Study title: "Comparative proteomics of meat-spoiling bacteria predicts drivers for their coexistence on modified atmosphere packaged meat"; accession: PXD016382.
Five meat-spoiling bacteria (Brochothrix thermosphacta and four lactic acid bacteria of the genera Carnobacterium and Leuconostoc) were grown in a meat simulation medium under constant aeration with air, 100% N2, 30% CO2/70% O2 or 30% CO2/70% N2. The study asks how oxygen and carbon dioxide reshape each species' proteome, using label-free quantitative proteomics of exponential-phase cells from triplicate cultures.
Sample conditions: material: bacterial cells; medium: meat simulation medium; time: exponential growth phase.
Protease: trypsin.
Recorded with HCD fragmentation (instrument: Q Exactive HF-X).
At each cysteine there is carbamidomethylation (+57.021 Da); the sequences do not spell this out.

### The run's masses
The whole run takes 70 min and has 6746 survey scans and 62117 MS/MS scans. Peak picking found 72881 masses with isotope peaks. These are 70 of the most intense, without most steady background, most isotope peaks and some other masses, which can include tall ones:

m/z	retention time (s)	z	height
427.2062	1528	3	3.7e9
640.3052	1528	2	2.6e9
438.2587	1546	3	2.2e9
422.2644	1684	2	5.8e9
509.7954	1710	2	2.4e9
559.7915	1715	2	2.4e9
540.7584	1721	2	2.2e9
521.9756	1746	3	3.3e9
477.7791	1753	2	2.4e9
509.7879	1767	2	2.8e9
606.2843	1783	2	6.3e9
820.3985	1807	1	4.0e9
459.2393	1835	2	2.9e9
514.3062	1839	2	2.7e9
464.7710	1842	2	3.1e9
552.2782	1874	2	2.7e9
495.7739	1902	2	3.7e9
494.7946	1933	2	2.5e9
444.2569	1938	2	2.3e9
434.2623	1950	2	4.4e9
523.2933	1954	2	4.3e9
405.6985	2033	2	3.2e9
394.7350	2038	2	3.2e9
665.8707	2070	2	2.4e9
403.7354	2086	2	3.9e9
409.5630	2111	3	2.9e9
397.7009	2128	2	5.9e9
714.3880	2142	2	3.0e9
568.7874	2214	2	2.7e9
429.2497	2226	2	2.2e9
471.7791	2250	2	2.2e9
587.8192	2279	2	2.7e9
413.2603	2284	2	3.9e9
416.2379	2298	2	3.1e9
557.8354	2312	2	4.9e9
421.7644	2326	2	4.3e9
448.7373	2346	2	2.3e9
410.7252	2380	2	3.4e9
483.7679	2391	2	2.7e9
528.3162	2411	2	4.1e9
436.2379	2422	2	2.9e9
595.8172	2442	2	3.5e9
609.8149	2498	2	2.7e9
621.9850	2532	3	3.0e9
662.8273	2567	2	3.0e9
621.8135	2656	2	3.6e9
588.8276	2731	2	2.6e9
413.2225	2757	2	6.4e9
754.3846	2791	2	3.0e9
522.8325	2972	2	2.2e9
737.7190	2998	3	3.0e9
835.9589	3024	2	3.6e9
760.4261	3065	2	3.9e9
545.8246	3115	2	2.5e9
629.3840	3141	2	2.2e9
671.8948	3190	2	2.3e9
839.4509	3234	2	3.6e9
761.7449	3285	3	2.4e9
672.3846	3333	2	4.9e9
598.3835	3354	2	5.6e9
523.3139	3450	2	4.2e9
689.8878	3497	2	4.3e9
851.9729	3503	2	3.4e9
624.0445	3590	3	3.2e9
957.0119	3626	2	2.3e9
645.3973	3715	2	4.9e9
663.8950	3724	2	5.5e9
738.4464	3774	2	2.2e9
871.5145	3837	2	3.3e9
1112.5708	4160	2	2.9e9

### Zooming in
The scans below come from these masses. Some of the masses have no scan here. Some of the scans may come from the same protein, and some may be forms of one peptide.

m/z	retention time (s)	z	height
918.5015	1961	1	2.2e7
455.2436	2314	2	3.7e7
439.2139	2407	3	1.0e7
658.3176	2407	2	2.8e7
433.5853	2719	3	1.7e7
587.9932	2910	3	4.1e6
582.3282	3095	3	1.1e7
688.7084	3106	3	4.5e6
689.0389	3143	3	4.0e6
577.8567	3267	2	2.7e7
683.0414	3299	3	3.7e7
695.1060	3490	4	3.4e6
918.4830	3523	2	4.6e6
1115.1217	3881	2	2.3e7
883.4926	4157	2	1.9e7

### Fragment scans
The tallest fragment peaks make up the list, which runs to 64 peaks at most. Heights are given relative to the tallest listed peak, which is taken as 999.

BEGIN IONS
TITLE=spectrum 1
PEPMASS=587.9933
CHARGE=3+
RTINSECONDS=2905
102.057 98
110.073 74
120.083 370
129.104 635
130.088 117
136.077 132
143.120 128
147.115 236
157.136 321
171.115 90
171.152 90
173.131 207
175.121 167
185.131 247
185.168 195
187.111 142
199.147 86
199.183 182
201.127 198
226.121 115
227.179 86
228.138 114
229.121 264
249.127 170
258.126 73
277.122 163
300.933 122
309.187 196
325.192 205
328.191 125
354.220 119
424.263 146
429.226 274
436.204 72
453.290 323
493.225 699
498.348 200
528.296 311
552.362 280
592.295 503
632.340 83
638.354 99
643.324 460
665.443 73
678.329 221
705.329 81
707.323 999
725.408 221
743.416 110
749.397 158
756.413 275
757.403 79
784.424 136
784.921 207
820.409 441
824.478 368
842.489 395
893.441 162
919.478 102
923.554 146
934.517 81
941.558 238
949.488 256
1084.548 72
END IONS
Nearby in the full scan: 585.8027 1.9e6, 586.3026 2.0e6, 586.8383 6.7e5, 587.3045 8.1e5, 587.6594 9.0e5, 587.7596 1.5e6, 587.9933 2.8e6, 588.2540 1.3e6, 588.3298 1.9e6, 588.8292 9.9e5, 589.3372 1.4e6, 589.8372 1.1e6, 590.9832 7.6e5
Proposed sequence: EFIKPGAVVIDVGM(ox)NR selected as M+1
Probability correct: 0.99
Next best: none in contention
Source protein: Bifunctional protein FolD (folD, A0A2R8A1L9)
Peak labels: 707.323 [y6], 493.225 [y4], 592.295 [y5], 643.324 [y6-CH4SO], 820.409 [y7], 842.489 [b8], 120.083 [immonium F], 824.478 [b8-H2O], 528.296 [y5-CH4SO], 756.413 [y7-CH4SO], 429.226 [y4-CH4SO], 941.558 [b9], 725.408 [b7-H2O], 784.921 [b15-H2O++], 325.192 [int(PGAV)], 249.127 [a2], 175.121 [y1], 277.122 [b2], 424.263 [int(PGAVV)], 923.554 [b9-H2O], 328.191 [int(VID)], 354.220 [int(KPGA)], 226.121 [int(PGA)], 228.138 [int(GAV)], 743.416 [b7], 919.478 [y8], 102.057 [a1], 436.204 [y3]

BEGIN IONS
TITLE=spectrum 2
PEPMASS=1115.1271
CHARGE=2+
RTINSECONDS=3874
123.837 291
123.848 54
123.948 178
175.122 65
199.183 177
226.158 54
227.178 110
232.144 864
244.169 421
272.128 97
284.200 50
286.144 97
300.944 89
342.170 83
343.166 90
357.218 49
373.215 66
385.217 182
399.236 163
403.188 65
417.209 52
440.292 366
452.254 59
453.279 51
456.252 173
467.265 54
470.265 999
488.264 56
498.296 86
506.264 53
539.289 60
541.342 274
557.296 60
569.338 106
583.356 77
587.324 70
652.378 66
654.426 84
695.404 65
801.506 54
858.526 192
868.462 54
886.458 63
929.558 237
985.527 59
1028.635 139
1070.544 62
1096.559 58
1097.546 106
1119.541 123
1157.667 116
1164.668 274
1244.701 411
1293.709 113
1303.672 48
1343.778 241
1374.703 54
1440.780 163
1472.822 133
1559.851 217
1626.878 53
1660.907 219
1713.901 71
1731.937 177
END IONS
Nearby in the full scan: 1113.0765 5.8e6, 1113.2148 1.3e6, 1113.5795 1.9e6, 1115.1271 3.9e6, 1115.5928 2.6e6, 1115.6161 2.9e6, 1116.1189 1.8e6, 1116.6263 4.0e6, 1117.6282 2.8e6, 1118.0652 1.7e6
Proposed sequence: LIGDVATSEVSEVAGFLTPVPK
Probability correct: 0.90
Next best: none in contention
Source protein: Bifunctional protein FolD (folD, A0A2R8A1L9)
Peak labels: 244.169 [y2], 1244.701 [y12], 440.292 [y4], 541.342 [y5], 1343.778 [y13], 929.558 [y9], 1660.907 [y16], 1559.851 [y15], 858.526 [y8], 199.183 [a2], 1731.937 [y17], 1028.635 [y10], 1472.822 [y14], 1157.667 [y11], 227.178 [b2], 569.338 [b6], 272.128 [int(GDV)], 286.144 [int(IGD)], 343.166 [int(GDVA)], 498.296 [b5], 654.426 [y6], 652.378 [b7-H2O], 403.188 [int(SEVS)], 886.458 [b9], 985.527 [b10], 226.158 [y2-H2O], 801.506 [y7], 868.462 [b9-H2O], 284.200 [b3]

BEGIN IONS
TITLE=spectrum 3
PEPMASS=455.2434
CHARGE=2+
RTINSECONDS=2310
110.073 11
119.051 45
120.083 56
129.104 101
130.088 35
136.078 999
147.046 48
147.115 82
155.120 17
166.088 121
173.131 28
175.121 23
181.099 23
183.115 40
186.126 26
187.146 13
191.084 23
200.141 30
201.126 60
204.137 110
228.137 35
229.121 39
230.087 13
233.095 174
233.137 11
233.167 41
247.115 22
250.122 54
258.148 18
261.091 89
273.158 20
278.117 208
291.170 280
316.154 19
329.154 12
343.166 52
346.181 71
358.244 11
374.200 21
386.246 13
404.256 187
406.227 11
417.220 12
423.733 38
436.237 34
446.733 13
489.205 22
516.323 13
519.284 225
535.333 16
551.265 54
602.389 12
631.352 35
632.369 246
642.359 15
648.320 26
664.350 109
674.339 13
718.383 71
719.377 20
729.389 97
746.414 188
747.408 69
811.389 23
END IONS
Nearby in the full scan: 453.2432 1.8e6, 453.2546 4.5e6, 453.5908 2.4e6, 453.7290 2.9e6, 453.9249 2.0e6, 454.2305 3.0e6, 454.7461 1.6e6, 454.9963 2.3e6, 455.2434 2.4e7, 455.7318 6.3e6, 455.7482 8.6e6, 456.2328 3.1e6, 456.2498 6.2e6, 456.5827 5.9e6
Proposed sequence: YNIDISGK
Probability correct: 0.99
Next best: none in contention
Source protein: a variant or close relative of Bifunctional protein FolD (folD, A0A2R8A1L9)
Peak labels: 136.078 [immonium Y], 291.170 [y3], 632.369 [y6], 519.284 [y5], 278.117 [b2], 746.414 [y7], 404.256 [y4], 204.137 [y2], 129.104 [y1-H2O], 729.389 [y7-NH3], 261.091 [b2-NH3], 147.115 [y1], 201.126 [int(IS)], 250.122 [a2], 343.166 [int(NID)], 183.115 [int(IS-H2O)], 229.121 [int(ID)], 130.088 [y1-NH3], 228.137 [int(NI)], 200.141 [int(NI-CO)], 173.131 [int(IS-CO)], 186.126 [y2-H2O], 489.205 [b4-NH3], 273.158 [y3-H2O], 316.154 [int(DIS)], 258.148 [int(ISG)], 386.246 [y4-H2O], 446.733 [precursor-NH3++]
Likely co-fragmented peptide: VM(ox)IDNFR (2+), giving 175.121 [y1], 247.115 [b2], 436.237 [y3], 551.265 [y4], 664.350 [y5], 811.389 [y6]

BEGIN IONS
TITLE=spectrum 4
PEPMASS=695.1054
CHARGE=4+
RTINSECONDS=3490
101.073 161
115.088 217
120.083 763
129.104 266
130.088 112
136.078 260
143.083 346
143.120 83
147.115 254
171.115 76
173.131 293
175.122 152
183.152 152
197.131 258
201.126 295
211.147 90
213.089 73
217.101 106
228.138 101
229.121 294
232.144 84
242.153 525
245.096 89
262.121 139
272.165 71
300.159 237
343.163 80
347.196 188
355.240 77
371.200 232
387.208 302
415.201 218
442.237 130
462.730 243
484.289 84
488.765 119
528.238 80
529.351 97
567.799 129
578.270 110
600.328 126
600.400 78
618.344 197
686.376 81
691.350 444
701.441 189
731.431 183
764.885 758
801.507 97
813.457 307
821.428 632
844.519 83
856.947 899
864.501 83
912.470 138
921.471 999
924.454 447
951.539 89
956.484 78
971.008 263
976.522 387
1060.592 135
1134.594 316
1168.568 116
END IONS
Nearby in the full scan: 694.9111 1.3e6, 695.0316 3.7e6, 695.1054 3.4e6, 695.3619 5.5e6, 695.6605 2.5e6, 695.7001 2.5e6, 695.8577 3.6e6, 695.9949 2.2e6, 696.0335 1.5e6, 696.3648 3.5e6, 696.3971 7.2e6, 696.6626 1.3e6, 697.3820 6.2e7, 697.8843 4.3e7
Proposed sequence: FNQDDDFHGILVQLPLPEHIDADK selected as M+1
Probability correct: 0.60
Next best: none in contention
Source protein: Bifunctional protein FolD (folD, A0A2R8A1L9), if the peptide is right
Peak labels: 120.083 [immonium F], 924.454 [y8], 1134.594 [y10], 129.104 [y1-H2O], 147.115 [y1], 462.730 [y8++], 101.073 [immonium Q], 262.121 [b2], 567.799 [y10++], 130.088 [y1-NH3], 245.096 [b2-NH3]

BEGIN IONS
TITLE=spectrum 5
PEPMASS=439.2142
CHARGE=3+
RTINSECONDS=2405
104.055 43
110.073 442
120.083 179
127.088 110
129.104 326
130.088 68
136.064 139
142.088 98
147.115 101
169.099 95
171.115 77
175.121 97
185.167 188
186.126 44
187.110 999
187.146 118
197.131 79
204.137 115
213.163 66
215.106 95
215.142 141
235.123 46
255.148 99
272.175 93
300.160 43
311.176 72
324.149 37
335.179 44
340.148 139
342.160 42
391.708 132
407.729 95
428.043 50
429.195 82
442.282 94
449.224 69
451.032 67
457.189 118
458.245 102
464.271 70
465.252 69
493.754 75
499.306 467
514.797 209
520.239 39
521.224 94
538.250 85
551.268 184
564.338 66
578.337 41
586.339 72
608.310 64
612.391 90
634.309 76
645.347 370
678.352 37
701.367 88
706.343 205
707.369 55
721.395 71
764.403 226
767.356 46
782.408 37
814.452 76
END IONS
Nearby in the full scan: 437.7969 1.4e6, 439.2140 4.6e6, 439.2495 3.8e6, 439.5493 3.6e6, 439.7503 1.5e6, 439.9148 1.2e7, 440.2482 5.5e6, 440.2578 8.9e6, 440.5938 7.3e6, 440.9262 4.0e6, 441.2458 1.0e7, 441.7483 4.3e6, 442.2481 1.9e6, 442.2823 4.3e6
Proposed sequence: DVDGFHPVNMGK
Probability correct: 0.99
Next best: none in contention
Source protein: Bifunctional protein FolD (folD, A0A2R8A1L9)
Peak labels: 187.110 [a2], 110.073 [immonium H], 645.347 [y6], 129.104 [y1-H2O], 551.268 [y10++], 120.083 [immonium F], 391.708 [y7++], 457.189 [int(DGFH)], 204.137 [y2], 147.115 [y1], 215.106 [b2], 493.754 [y9++], 311.176 [int(PVN)], 449.224 [y4], 130.088 [y1-NH3], 335.179 [y3], 186.126 [y2-H2O], 104.055 [immonium M], 342.160 [int(GFH)], 782.408 [y7]
Likely co-fragmented peptide: IGEIFNGK (2+), giving 171.115 [b2], 300.160 [b3], 465.252 [y4], 578.337 [y5], 764.403 [y7]

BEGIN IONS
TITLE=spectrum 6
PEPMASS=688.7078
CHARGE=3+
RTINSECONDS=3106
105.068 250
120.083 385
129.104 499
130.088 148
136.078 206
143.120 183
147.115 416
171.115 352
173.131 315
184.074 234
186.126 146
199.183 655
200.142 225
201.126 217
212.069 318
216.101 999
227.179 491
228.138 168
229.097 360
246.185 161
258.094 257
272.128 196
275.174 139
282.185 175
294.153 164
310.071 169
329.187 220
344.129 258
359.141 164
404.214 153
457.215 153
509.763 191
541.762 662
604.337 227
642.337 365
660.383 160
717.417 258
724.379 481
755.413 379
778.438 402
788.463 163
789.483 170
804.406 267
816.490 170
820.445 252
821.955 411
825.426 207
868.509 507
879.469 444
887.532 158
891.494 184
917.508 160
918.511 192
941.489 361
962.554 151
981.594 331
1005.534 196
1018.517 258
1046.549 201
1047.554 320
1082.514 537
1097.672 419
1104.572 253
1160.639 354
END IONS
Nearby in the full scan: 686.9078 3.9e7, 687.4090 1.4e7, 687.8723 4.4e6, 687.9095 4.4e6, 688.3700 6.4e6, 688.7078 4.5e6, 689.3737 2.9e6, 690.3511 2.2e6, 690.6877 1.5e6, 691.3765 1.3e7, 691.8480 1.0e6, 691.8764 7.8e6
Proposed sequence: LLIGKPDMIPCTPYGIM(ox)K selected as M+1
Probability correct: 0.90
Next best: none in contention
Source protein: Bifunctional protein FolD (folD, A0A2R8A1L9)
Peak labels: 541.762 [y9++], 199.183 [a2], 1082.514 [y9], 868.509 [b8], 129.104 [y1-H2O], 227.179 [b2], 724.379 [y6], 147.115 [y1], 981.594 [b9], 1018.517 [y9-CH4SO], 825.426 [y7], 136.078 [immonium Y], 509.763 [y9-CH4SO++], 294.153 [y2], 359.141 [int(PCT)], 660.383 [y6-CH4SO], 404.214 [y7-H2O++], 457.215 [int(PDMI)], 130.088 [y1-NH3]

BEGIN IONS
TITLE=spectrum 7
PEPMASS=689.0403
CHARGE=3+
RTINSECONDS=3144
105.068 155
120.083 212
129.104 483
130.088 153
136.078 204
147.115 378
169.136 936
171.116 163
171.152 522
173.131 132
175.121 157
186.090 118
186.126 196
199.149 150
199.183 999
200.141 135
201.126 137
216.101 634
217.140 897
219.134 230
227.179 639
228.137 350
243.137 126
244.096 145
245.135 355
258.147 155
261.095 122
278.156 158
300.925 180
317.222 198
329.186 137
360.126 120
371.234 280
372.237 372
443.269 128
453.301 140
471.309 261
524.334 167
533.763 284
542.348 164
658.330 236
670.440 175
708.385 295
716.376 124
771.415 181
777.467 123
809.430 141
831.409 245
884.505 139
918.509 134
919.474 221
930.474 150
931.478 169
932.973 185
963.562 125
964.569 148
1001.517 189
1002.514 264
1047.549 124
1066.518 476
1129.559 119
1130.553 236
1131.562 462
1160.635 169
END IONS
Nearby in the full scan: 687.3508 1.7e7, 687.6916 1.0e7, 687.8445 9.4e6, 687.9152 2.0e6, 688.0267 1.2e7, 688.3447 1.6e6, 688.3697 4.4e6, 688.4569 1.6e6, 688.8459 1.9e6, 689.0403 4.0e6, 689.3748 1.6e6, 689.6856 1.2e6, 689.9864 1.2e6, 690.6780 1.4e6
Proposed sequence: LLIGKPDM(ox)IPCTPYGIMK selected as M+2
Probability correct: 0.90
Next best: none in contention
Source protein: Bifunctional protein FolD (folD, A0A2R8A1L9)
Peak labels: 199.183 [a2], 227.179 [b2], 129.104 [y1-H2O], 1066.518 [y9], 147.115 [y1], 708.385 [y6], 533.763 [y9++], 136.078 [immonium Y], 278.156 [y2], 130.088 [y1-NH3], 809.430 [y7], 884.505 [b8], 360.126 [int(PDM(ox))]

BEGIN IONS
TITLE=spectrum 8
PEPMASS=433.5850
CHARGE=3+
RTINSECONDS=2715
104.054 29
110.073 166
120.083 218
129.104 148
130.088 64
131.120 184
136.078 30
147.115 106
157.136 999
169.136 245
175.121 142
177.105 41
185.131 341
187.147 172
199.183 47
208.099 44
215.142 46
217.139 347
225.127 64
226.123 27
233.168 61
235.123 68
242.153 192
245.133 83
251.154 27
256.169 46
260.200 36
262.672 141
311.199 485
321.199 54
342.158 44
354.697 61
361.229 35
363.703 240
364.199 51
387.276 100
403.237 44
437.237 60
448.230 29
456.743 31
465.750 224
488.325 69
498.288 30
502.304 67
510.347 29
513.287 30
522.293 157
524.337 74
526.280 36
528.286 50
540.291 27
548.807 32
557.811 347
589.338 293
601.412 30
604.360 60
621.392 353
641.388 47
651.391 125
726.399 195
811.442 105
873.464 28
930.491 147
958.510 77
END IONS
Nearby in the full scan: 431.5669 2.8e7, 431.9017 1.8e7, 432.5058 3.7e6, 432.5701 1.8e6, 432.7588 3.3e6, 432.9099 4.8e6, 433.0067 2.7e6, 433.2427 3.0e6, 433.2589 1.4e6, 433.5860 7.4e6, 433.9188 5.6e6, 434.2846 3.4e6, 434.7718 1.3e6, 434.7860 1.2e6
Proposed sequence: AIALGFHSVVER
Probability correct: 0.99
Next best: none in contention
Source protein: Bifunctional protein FolD (folD, A0A2R8A1L9)
Peak labels: 157.136 [a2], 557.811 [y10++], 185.131 [b2], 589.338 [y5], 363.703 [y6++], 465.750 [y8++], 120.083 [immonium F], 726.399 [y6], 242.153 [int(ALG)], 110.073 [immonium H], 522.293 [y9++], 930.491 [y8], 175.121 [y1], 502.304 [y4], 354.697 [y6-H2O++], 437.237 [y7++], 256.169 [b3], 342.158 [int(GFH)], 403.237 [y3], 548.807 [y10-H2O++], 456.743 [y8-H2O++], 513.287 [y9-H2O++], 873.464 [y7]

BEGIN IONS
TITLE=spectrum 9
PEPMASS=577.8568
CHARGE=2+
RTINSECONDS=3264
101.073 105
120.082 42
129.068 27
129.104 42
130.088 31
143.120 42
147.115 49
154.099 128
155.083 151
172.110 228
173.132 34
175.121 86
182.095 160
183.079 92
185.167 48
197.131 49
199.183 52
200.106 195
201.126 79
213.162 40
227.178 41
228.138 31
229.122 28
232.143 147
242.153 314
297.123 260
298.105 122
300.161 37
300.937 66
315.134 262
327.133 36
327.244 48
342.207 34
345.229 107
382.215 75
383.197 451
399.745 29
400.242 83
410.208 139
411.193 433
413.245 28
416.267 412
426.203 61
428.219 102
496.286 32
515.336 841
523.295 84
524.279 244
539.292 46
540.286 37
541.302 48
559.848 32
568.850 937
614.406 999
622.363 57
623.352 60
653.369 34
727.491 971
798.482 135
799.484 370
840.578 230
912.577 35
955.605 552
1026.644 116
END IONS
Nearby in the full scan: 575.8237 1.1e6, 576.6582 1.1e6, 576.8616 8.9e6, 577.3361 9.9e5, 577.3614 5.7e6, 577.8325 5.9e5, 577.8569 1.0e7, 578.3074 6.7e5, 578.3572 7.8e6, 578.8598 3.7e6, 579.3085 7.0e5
Proposed sequence: QADILVVAIGR
Probability correct: 0.99
Next best: none in contention
Source protein: Bifunctional protein FolD (folD, A0A2R8A1L9)
Peak labels: 614.406 [y6], 727.491 [y7], 568.850 [precursor-H2O++], 515.336 [y5], 955.605 [y9], 411.193 [b4-NH3], 416.267 [y4], 242.153 [int(AIG)], 315.134 [b3], 297.123 [b3-H2O], 524.279 [b5-NH3], 840.578 [y8], 172.110 [a2], 200.106 [b2], 182.095 [b2-H2O], 232.143 [y2], 410.208 [b4-H2O], 298.105 [b3-NH3], 1026.644 [y10], 345.229 [y3], 101.073 [a1], 428.219 [b4], 183.079 [b2-NH3], 175.121 [y1], 523.295 [b5-H2O], 201.126 [int(DI-CO)], 623.352 [b6-NH3], 622.363 [b6-H2O], 199.183 [int(IL-CO)], 541.302 [b5], 185.167 [int(LV-CO)], 227.178 [int(IL)], 213.162 [int(LV)], 300.161 [int(ADI)], 342.207 [int(DIL)], 229.122 [int(DI)], 413.245 [int(ADIL)]

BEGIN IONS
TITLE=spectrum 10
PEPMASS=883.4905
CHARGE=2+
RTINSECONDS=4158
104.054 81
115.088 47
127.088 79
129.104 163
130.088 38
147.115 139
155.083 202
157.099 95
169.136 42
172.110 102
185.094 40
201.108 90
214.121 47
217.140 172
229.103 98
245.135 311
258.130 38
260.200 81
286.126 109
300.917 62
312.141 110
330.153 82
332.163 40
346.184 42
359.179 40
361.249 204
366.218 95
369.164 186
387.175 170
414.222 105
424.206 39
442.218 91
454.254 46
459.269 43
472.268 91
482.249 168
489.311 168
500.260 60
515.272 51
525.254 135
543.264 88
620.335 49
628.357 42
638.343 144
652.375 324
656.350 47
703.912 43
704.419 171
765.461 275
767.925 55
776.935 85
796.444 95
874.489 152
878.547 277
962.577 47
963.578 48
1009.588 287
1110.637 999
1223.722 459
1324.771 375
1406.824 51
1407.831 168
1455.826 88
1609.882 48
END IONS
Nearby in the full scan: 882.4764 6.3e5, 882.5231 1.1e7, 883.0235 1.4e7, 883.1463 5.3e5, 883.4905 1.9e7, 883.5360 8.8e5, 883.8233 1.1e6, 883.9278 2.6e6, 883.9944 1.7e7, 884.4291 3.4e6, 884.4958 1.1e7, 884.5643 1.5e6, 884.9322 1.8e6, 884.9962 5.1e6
Proposed sequence: GVGPMTITMLLYQTIK
Probability correct: 0.90
Next best: none in contention
Source protein: Bifunctional protein FolD (folD, A0A2R8A1L9)
Peak labels: 1110.637 [y9], 1223.722 [y10], 1324.771 [y11], 652.375 [y5], 245.135 [int(ML)], 1009.588 [y8], 878.547 [y7], 765.461 [y6], 361.249 [y3], 155.083 [int(GP)], 217.140 [int(ML-CO)], 387.175 [int(GPMT)], 489.311 [y4], 129.104 [a2], 874.489 [precursor-H2O++], 638.343 [b7-H2O], 147.115 [y1], 525.254 [b6-H2O], 312.141 [int(PMT-H2O)], 286.126 [int(GPM)], 414.222 [a5], 229.103 [int(PM)], 157.099 [b2], 796.444 [y14-H2O++], 442.218 [b5], 201.108 [int(PM-CO)], 1455.826 [y12], 543.264 [b6], 776.935 [y13++], 330.153 [int(PMT)], 260.200 [y2], 104.054 [immonium M], 127.088 [int(GP-CO)], 767.925 [y13-H2O++], 515.272 [a6], 1609.882 [y14], 214.121 [b3], 656.350 [b7], 459.269 [int(ITML)], 628.357 [a7], 346.184 [int(MTI)], 424.206 [b5-H2O], 130.088 [y1-NH3]

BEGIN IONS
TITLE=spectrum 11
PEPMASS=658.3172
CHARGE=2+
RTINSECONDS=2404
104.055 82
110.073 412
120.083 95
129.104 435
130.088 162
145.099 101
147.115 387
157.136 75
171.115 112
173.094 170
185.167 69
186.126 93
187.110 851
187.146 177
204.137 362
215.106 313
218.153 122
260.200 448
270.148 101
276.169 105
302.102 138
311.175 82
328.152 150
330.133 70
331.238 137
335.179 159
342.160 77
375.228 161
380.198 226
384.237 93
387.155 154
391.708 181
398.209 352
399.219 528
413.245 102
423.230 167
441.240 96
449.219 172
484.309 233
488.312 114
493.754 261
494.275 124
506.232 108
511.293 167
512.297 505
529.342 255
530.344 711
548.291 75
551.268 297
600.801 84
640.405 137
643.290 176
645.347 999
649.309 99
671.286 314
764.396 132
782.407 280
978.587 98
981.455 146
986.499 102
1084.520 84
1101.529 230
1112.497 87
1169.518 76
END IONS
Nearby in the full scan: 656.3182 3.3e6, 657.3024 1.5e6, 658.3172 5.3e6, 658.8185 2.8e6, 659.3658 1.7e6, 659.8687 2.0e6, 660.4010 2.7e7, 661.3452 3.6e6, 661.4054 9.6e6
Same neutral mass as scan 5, in a different charge state and at about the same time. The peaks in common include that scan's y2, y3, y4, y6, y7, y7++, y9++ and y10++.
Proposed sequence: DVDGFHPVNMGK
Probability correct: 0.99
Next best: none in contention
Source protein: Bifunctional protein FolD (folD, A0A2R8A1L9)
Peak labels: 645.347 [y6], 187.110 [a2], 129.104 [y1-H2O], 110.073 [immonium H], 147.115 [y1], 204.137 [y2], 671.286 [b6], 215.106 [b2], 551.268 [y10++], 782.407 [y7], 493.754 [y9++], 1101.529 [y10], 391.708 [y7++], 643.290 [a6], 449.219 [y4], 130.088 [y1-NH3], 335.179 [y3], 387.155 [b4], 981.455 [b9], 986.499 [y9], 649.309 [precursor-H2O++], 120.083 [immonium F], 186.126 [y2-H2O], 1112.497 [b10], 600.801 [y11++], 311.175 [int(PVN)], 104.055 [immonium M], 342.160 [int(GFH)], 1169.518 [b11], 548.291 [y5], 330.133 [b3]

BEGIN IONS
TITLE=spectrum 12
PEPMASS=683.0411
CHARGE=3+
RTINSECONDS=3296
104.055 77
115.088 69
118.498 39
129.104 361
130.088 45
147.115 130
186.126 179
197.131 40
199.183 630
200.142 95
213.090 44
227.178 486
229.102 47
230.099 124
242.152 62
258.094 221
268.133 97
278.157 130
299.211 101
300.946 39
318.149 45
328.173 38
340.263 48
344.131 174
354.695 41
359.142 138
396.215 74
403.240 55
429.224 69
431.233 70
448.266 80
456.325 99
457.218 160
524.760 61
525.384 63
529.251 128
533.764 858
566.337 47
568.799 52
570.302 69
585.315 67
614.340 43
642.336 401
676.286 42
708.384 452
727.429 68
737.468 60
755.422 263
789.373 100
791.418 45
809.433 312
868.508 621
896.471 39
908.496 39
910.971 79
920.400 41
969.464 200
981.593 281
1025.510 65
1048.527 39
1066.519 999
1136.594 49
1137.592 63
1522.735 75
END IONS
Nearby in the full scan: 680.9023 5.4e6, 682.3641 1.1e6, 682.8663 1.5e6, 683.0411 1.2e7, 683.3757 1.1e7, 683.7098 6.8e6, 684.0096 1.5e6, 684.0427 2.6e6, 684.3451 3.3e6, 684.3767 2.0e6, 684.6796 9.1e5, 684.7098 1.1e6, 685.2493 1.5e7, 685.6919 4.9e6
Proposed sequence: LLIGKPDMIPCTPYGIMK
Probability correct: 0.99
Next best: none in contention
Source protein: Bifunctional protein FolD (folD, A0A2R8A1L9)
Peak labels: 1066.519 [y9], 533.764 [y9++], 199.183 [a2], 868.508 [b8], 227.178 [b2], 708.384 [y6], 129.104 [y1-H2O], 809.433 [y7], 981.593 [b9], 258.094 [int(PC)], 969.464 [y8], 186.126 [int(GK)], 344.131 [int(PDM)], 457.218 [int(PDMI)], 359.142 [int(PCT)], 147.115 [y1], 278.157 [y2], 230.099 [int(PC-CO)], 299.211 [int(IGK)], 448.266 [y4], 910.971 [y16++], 104.055 [immonium M], 1522.735 [y13], 396.215 [y7-H2O++], 431.233 [int(PYGI)], 525.384 [b5], 524.760 [y9-H2O++], 737.468 [b7], 340.263 [b3], 318.149 [int(PYG)], 791.418 [y7-H2O], 130.088 [y1-NH3], 213.090 [int(PD)], 676.286 [int(PCTPYG)], 354.695 [y6++]

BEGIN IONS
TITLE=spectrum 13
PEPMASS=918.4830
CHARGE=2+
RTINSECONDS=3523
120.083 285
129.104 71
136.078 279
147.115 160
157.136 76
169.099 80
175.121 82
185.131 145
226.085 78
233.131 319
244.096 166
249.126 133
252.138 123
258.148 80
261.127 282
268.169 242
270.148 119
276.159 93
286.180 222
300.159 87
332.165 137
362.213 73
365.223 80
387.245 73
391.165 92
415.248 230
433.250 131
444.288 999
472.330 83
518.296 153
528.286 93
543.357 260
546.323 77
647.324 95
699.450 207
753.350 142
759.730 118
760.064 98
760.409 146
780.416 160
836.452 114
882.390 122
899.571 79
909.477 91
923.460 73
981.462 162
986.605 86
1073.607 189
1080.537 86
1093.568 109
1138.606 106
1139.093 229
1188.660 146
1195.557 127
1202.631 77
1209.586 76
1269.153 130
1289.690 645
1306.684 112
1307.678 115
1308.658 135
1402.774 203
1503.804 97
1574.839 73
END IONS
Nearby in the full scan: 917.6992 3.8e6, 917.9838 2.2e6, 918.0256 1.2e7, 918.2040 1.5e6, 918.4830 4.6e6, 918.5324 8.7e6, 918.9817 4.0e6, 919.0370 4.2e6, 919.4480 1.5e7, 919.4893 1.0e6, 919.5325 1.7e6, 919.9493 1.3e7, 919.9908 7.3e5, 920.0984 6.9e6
Proposed sequence: YPATISEAELLEEIEK selected as M+1
Probability correct: 0.99
Next best: none in contention
Source protein: Bifunctional protein FolD (folD, A0A2R8A1L9)
Peak labels: 233.131 [a2], 261.127 [b2], 136.078 [immonium Y], 268.169 [int(ATI-H2O)], 286.180 [int(ATI)], 147.115 [y1], 332.165 [b3], 252.138 [int(PAT-H2O)], 270.148 [int(PAT)], 836.452 [y15++], 1503.804 [y13], 528.286 [b5-H2O], 276.159 [y2], 909.477 [precursor-NH3++], 258.148 [y2-H2O], 1202.631 [y10], 1574.839 [y14], 129.104 [y1-H2O]

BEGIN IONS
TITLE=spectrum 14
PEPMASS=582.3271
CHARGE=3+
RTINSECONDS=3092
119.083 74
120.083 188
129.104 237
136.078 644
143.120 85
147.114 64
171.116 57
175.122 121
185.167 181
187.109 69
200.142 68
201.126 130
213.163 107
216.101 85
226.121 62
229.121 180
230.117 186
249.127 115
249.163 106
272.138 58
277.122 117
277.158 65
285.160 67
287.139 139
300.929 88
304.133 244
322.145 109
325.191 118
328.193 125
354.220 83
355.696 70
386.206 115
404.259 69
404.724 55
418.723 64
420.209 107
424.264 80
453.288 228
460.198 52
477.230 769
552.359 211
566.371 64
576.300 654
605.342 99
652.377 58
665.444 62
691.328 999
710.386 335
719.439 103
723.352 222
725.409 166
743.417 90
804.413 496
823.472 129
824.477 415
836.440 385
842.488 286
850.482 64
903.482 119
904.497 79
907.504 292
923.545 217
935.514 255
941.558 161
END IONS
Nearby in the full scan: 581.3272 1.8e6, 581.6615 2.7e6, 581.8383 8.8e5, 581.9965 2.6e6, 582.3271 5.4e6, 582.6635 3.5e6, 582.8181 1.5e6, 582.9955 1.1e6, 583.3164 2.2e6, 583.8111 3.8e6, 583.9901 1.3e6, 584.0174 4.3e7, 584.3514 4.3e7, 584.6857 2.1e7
Proposed sequence: EFIKPGAVVIDVGMNR
Probability correct: 0.99
Next best: none in contention
Source protein: Bifunctional protein FolD (folD, A0A2R8A1L9)
Peak labels: 691.328 [y6], 477.230 [y4], 576.300 [y5], 804.413 [y7], 824.477 [b8-H2O], 842.488 [b8], 923.545 [b9-H2O], 120.083 [immonium F], 185.167 [int(VI-CO)], 229.121 [int(ID)], 725.409 [b7-H2O], 941.558 [b9], 201.126 [int(ID-CO)], 328.193 [int(VID)], 175.122 [y1], 903.482 [y8], 325.191 [int(PGAV)], 277.122 [b2], 249.127 [a2], 420.209 [y3], 213.163 [int(VI)], 743.417 [b7], 143.120 [int(AV-CO)], 354.220 [int(KPGA)], 424.264 [int(PGAVV)], 226.121 [int(PGA)], 272.138 [y2-NH3], 171.116 [int(AV)]

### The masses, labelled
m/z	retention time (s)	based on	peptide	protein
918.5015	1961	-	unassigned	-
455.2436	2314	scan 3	YNIDISGK	a variant or close relative of folD
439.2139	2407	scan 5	DVDGFHPVNMGK	folD
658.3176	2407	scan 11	DVDGFHPVNMGK	folD
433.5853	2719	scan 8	AIALGFHSVVER	folD
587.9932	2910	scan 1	EFIKPGAVVIDVGM(ox)NR selected as M+1	folD
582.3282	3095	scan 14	EFIKPGAVVIDVGMNR	folD
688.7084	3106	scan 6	LLIGKPDMIPCTPYGIM(ox)K selected as M+1	folD
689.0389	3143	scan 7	LLIGKPDM(ox)IPCTPYGIMK selected as M+2	folD
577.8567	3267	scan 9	QADILVVAIGR	folD
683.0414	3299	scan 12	LLIGKPDMIPCTPYGIMK	folD
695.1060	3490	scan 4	FNQDDDFHGILVQLPLPEHIDADK selected as M+1 (uncertain)	folD, if the peptide is right
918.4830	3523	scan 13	YPATISEAELLEEIEK selected as M+1	folD
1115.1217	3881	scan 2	LIGDVATSEVSEVAGFLTPVPK	folD
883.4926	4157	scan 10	GVGPMTITMLLYQTIK	folD

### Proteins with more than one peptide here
- Scans 1, 2, 3, 5, 6, 7, 8, 9, 10, 11, 12, 13 and 14: 9 peptides of Bifunctional protein FolD (folD, A0A2R8A1L9) or of its close relatives. Scan 4 may belong here too.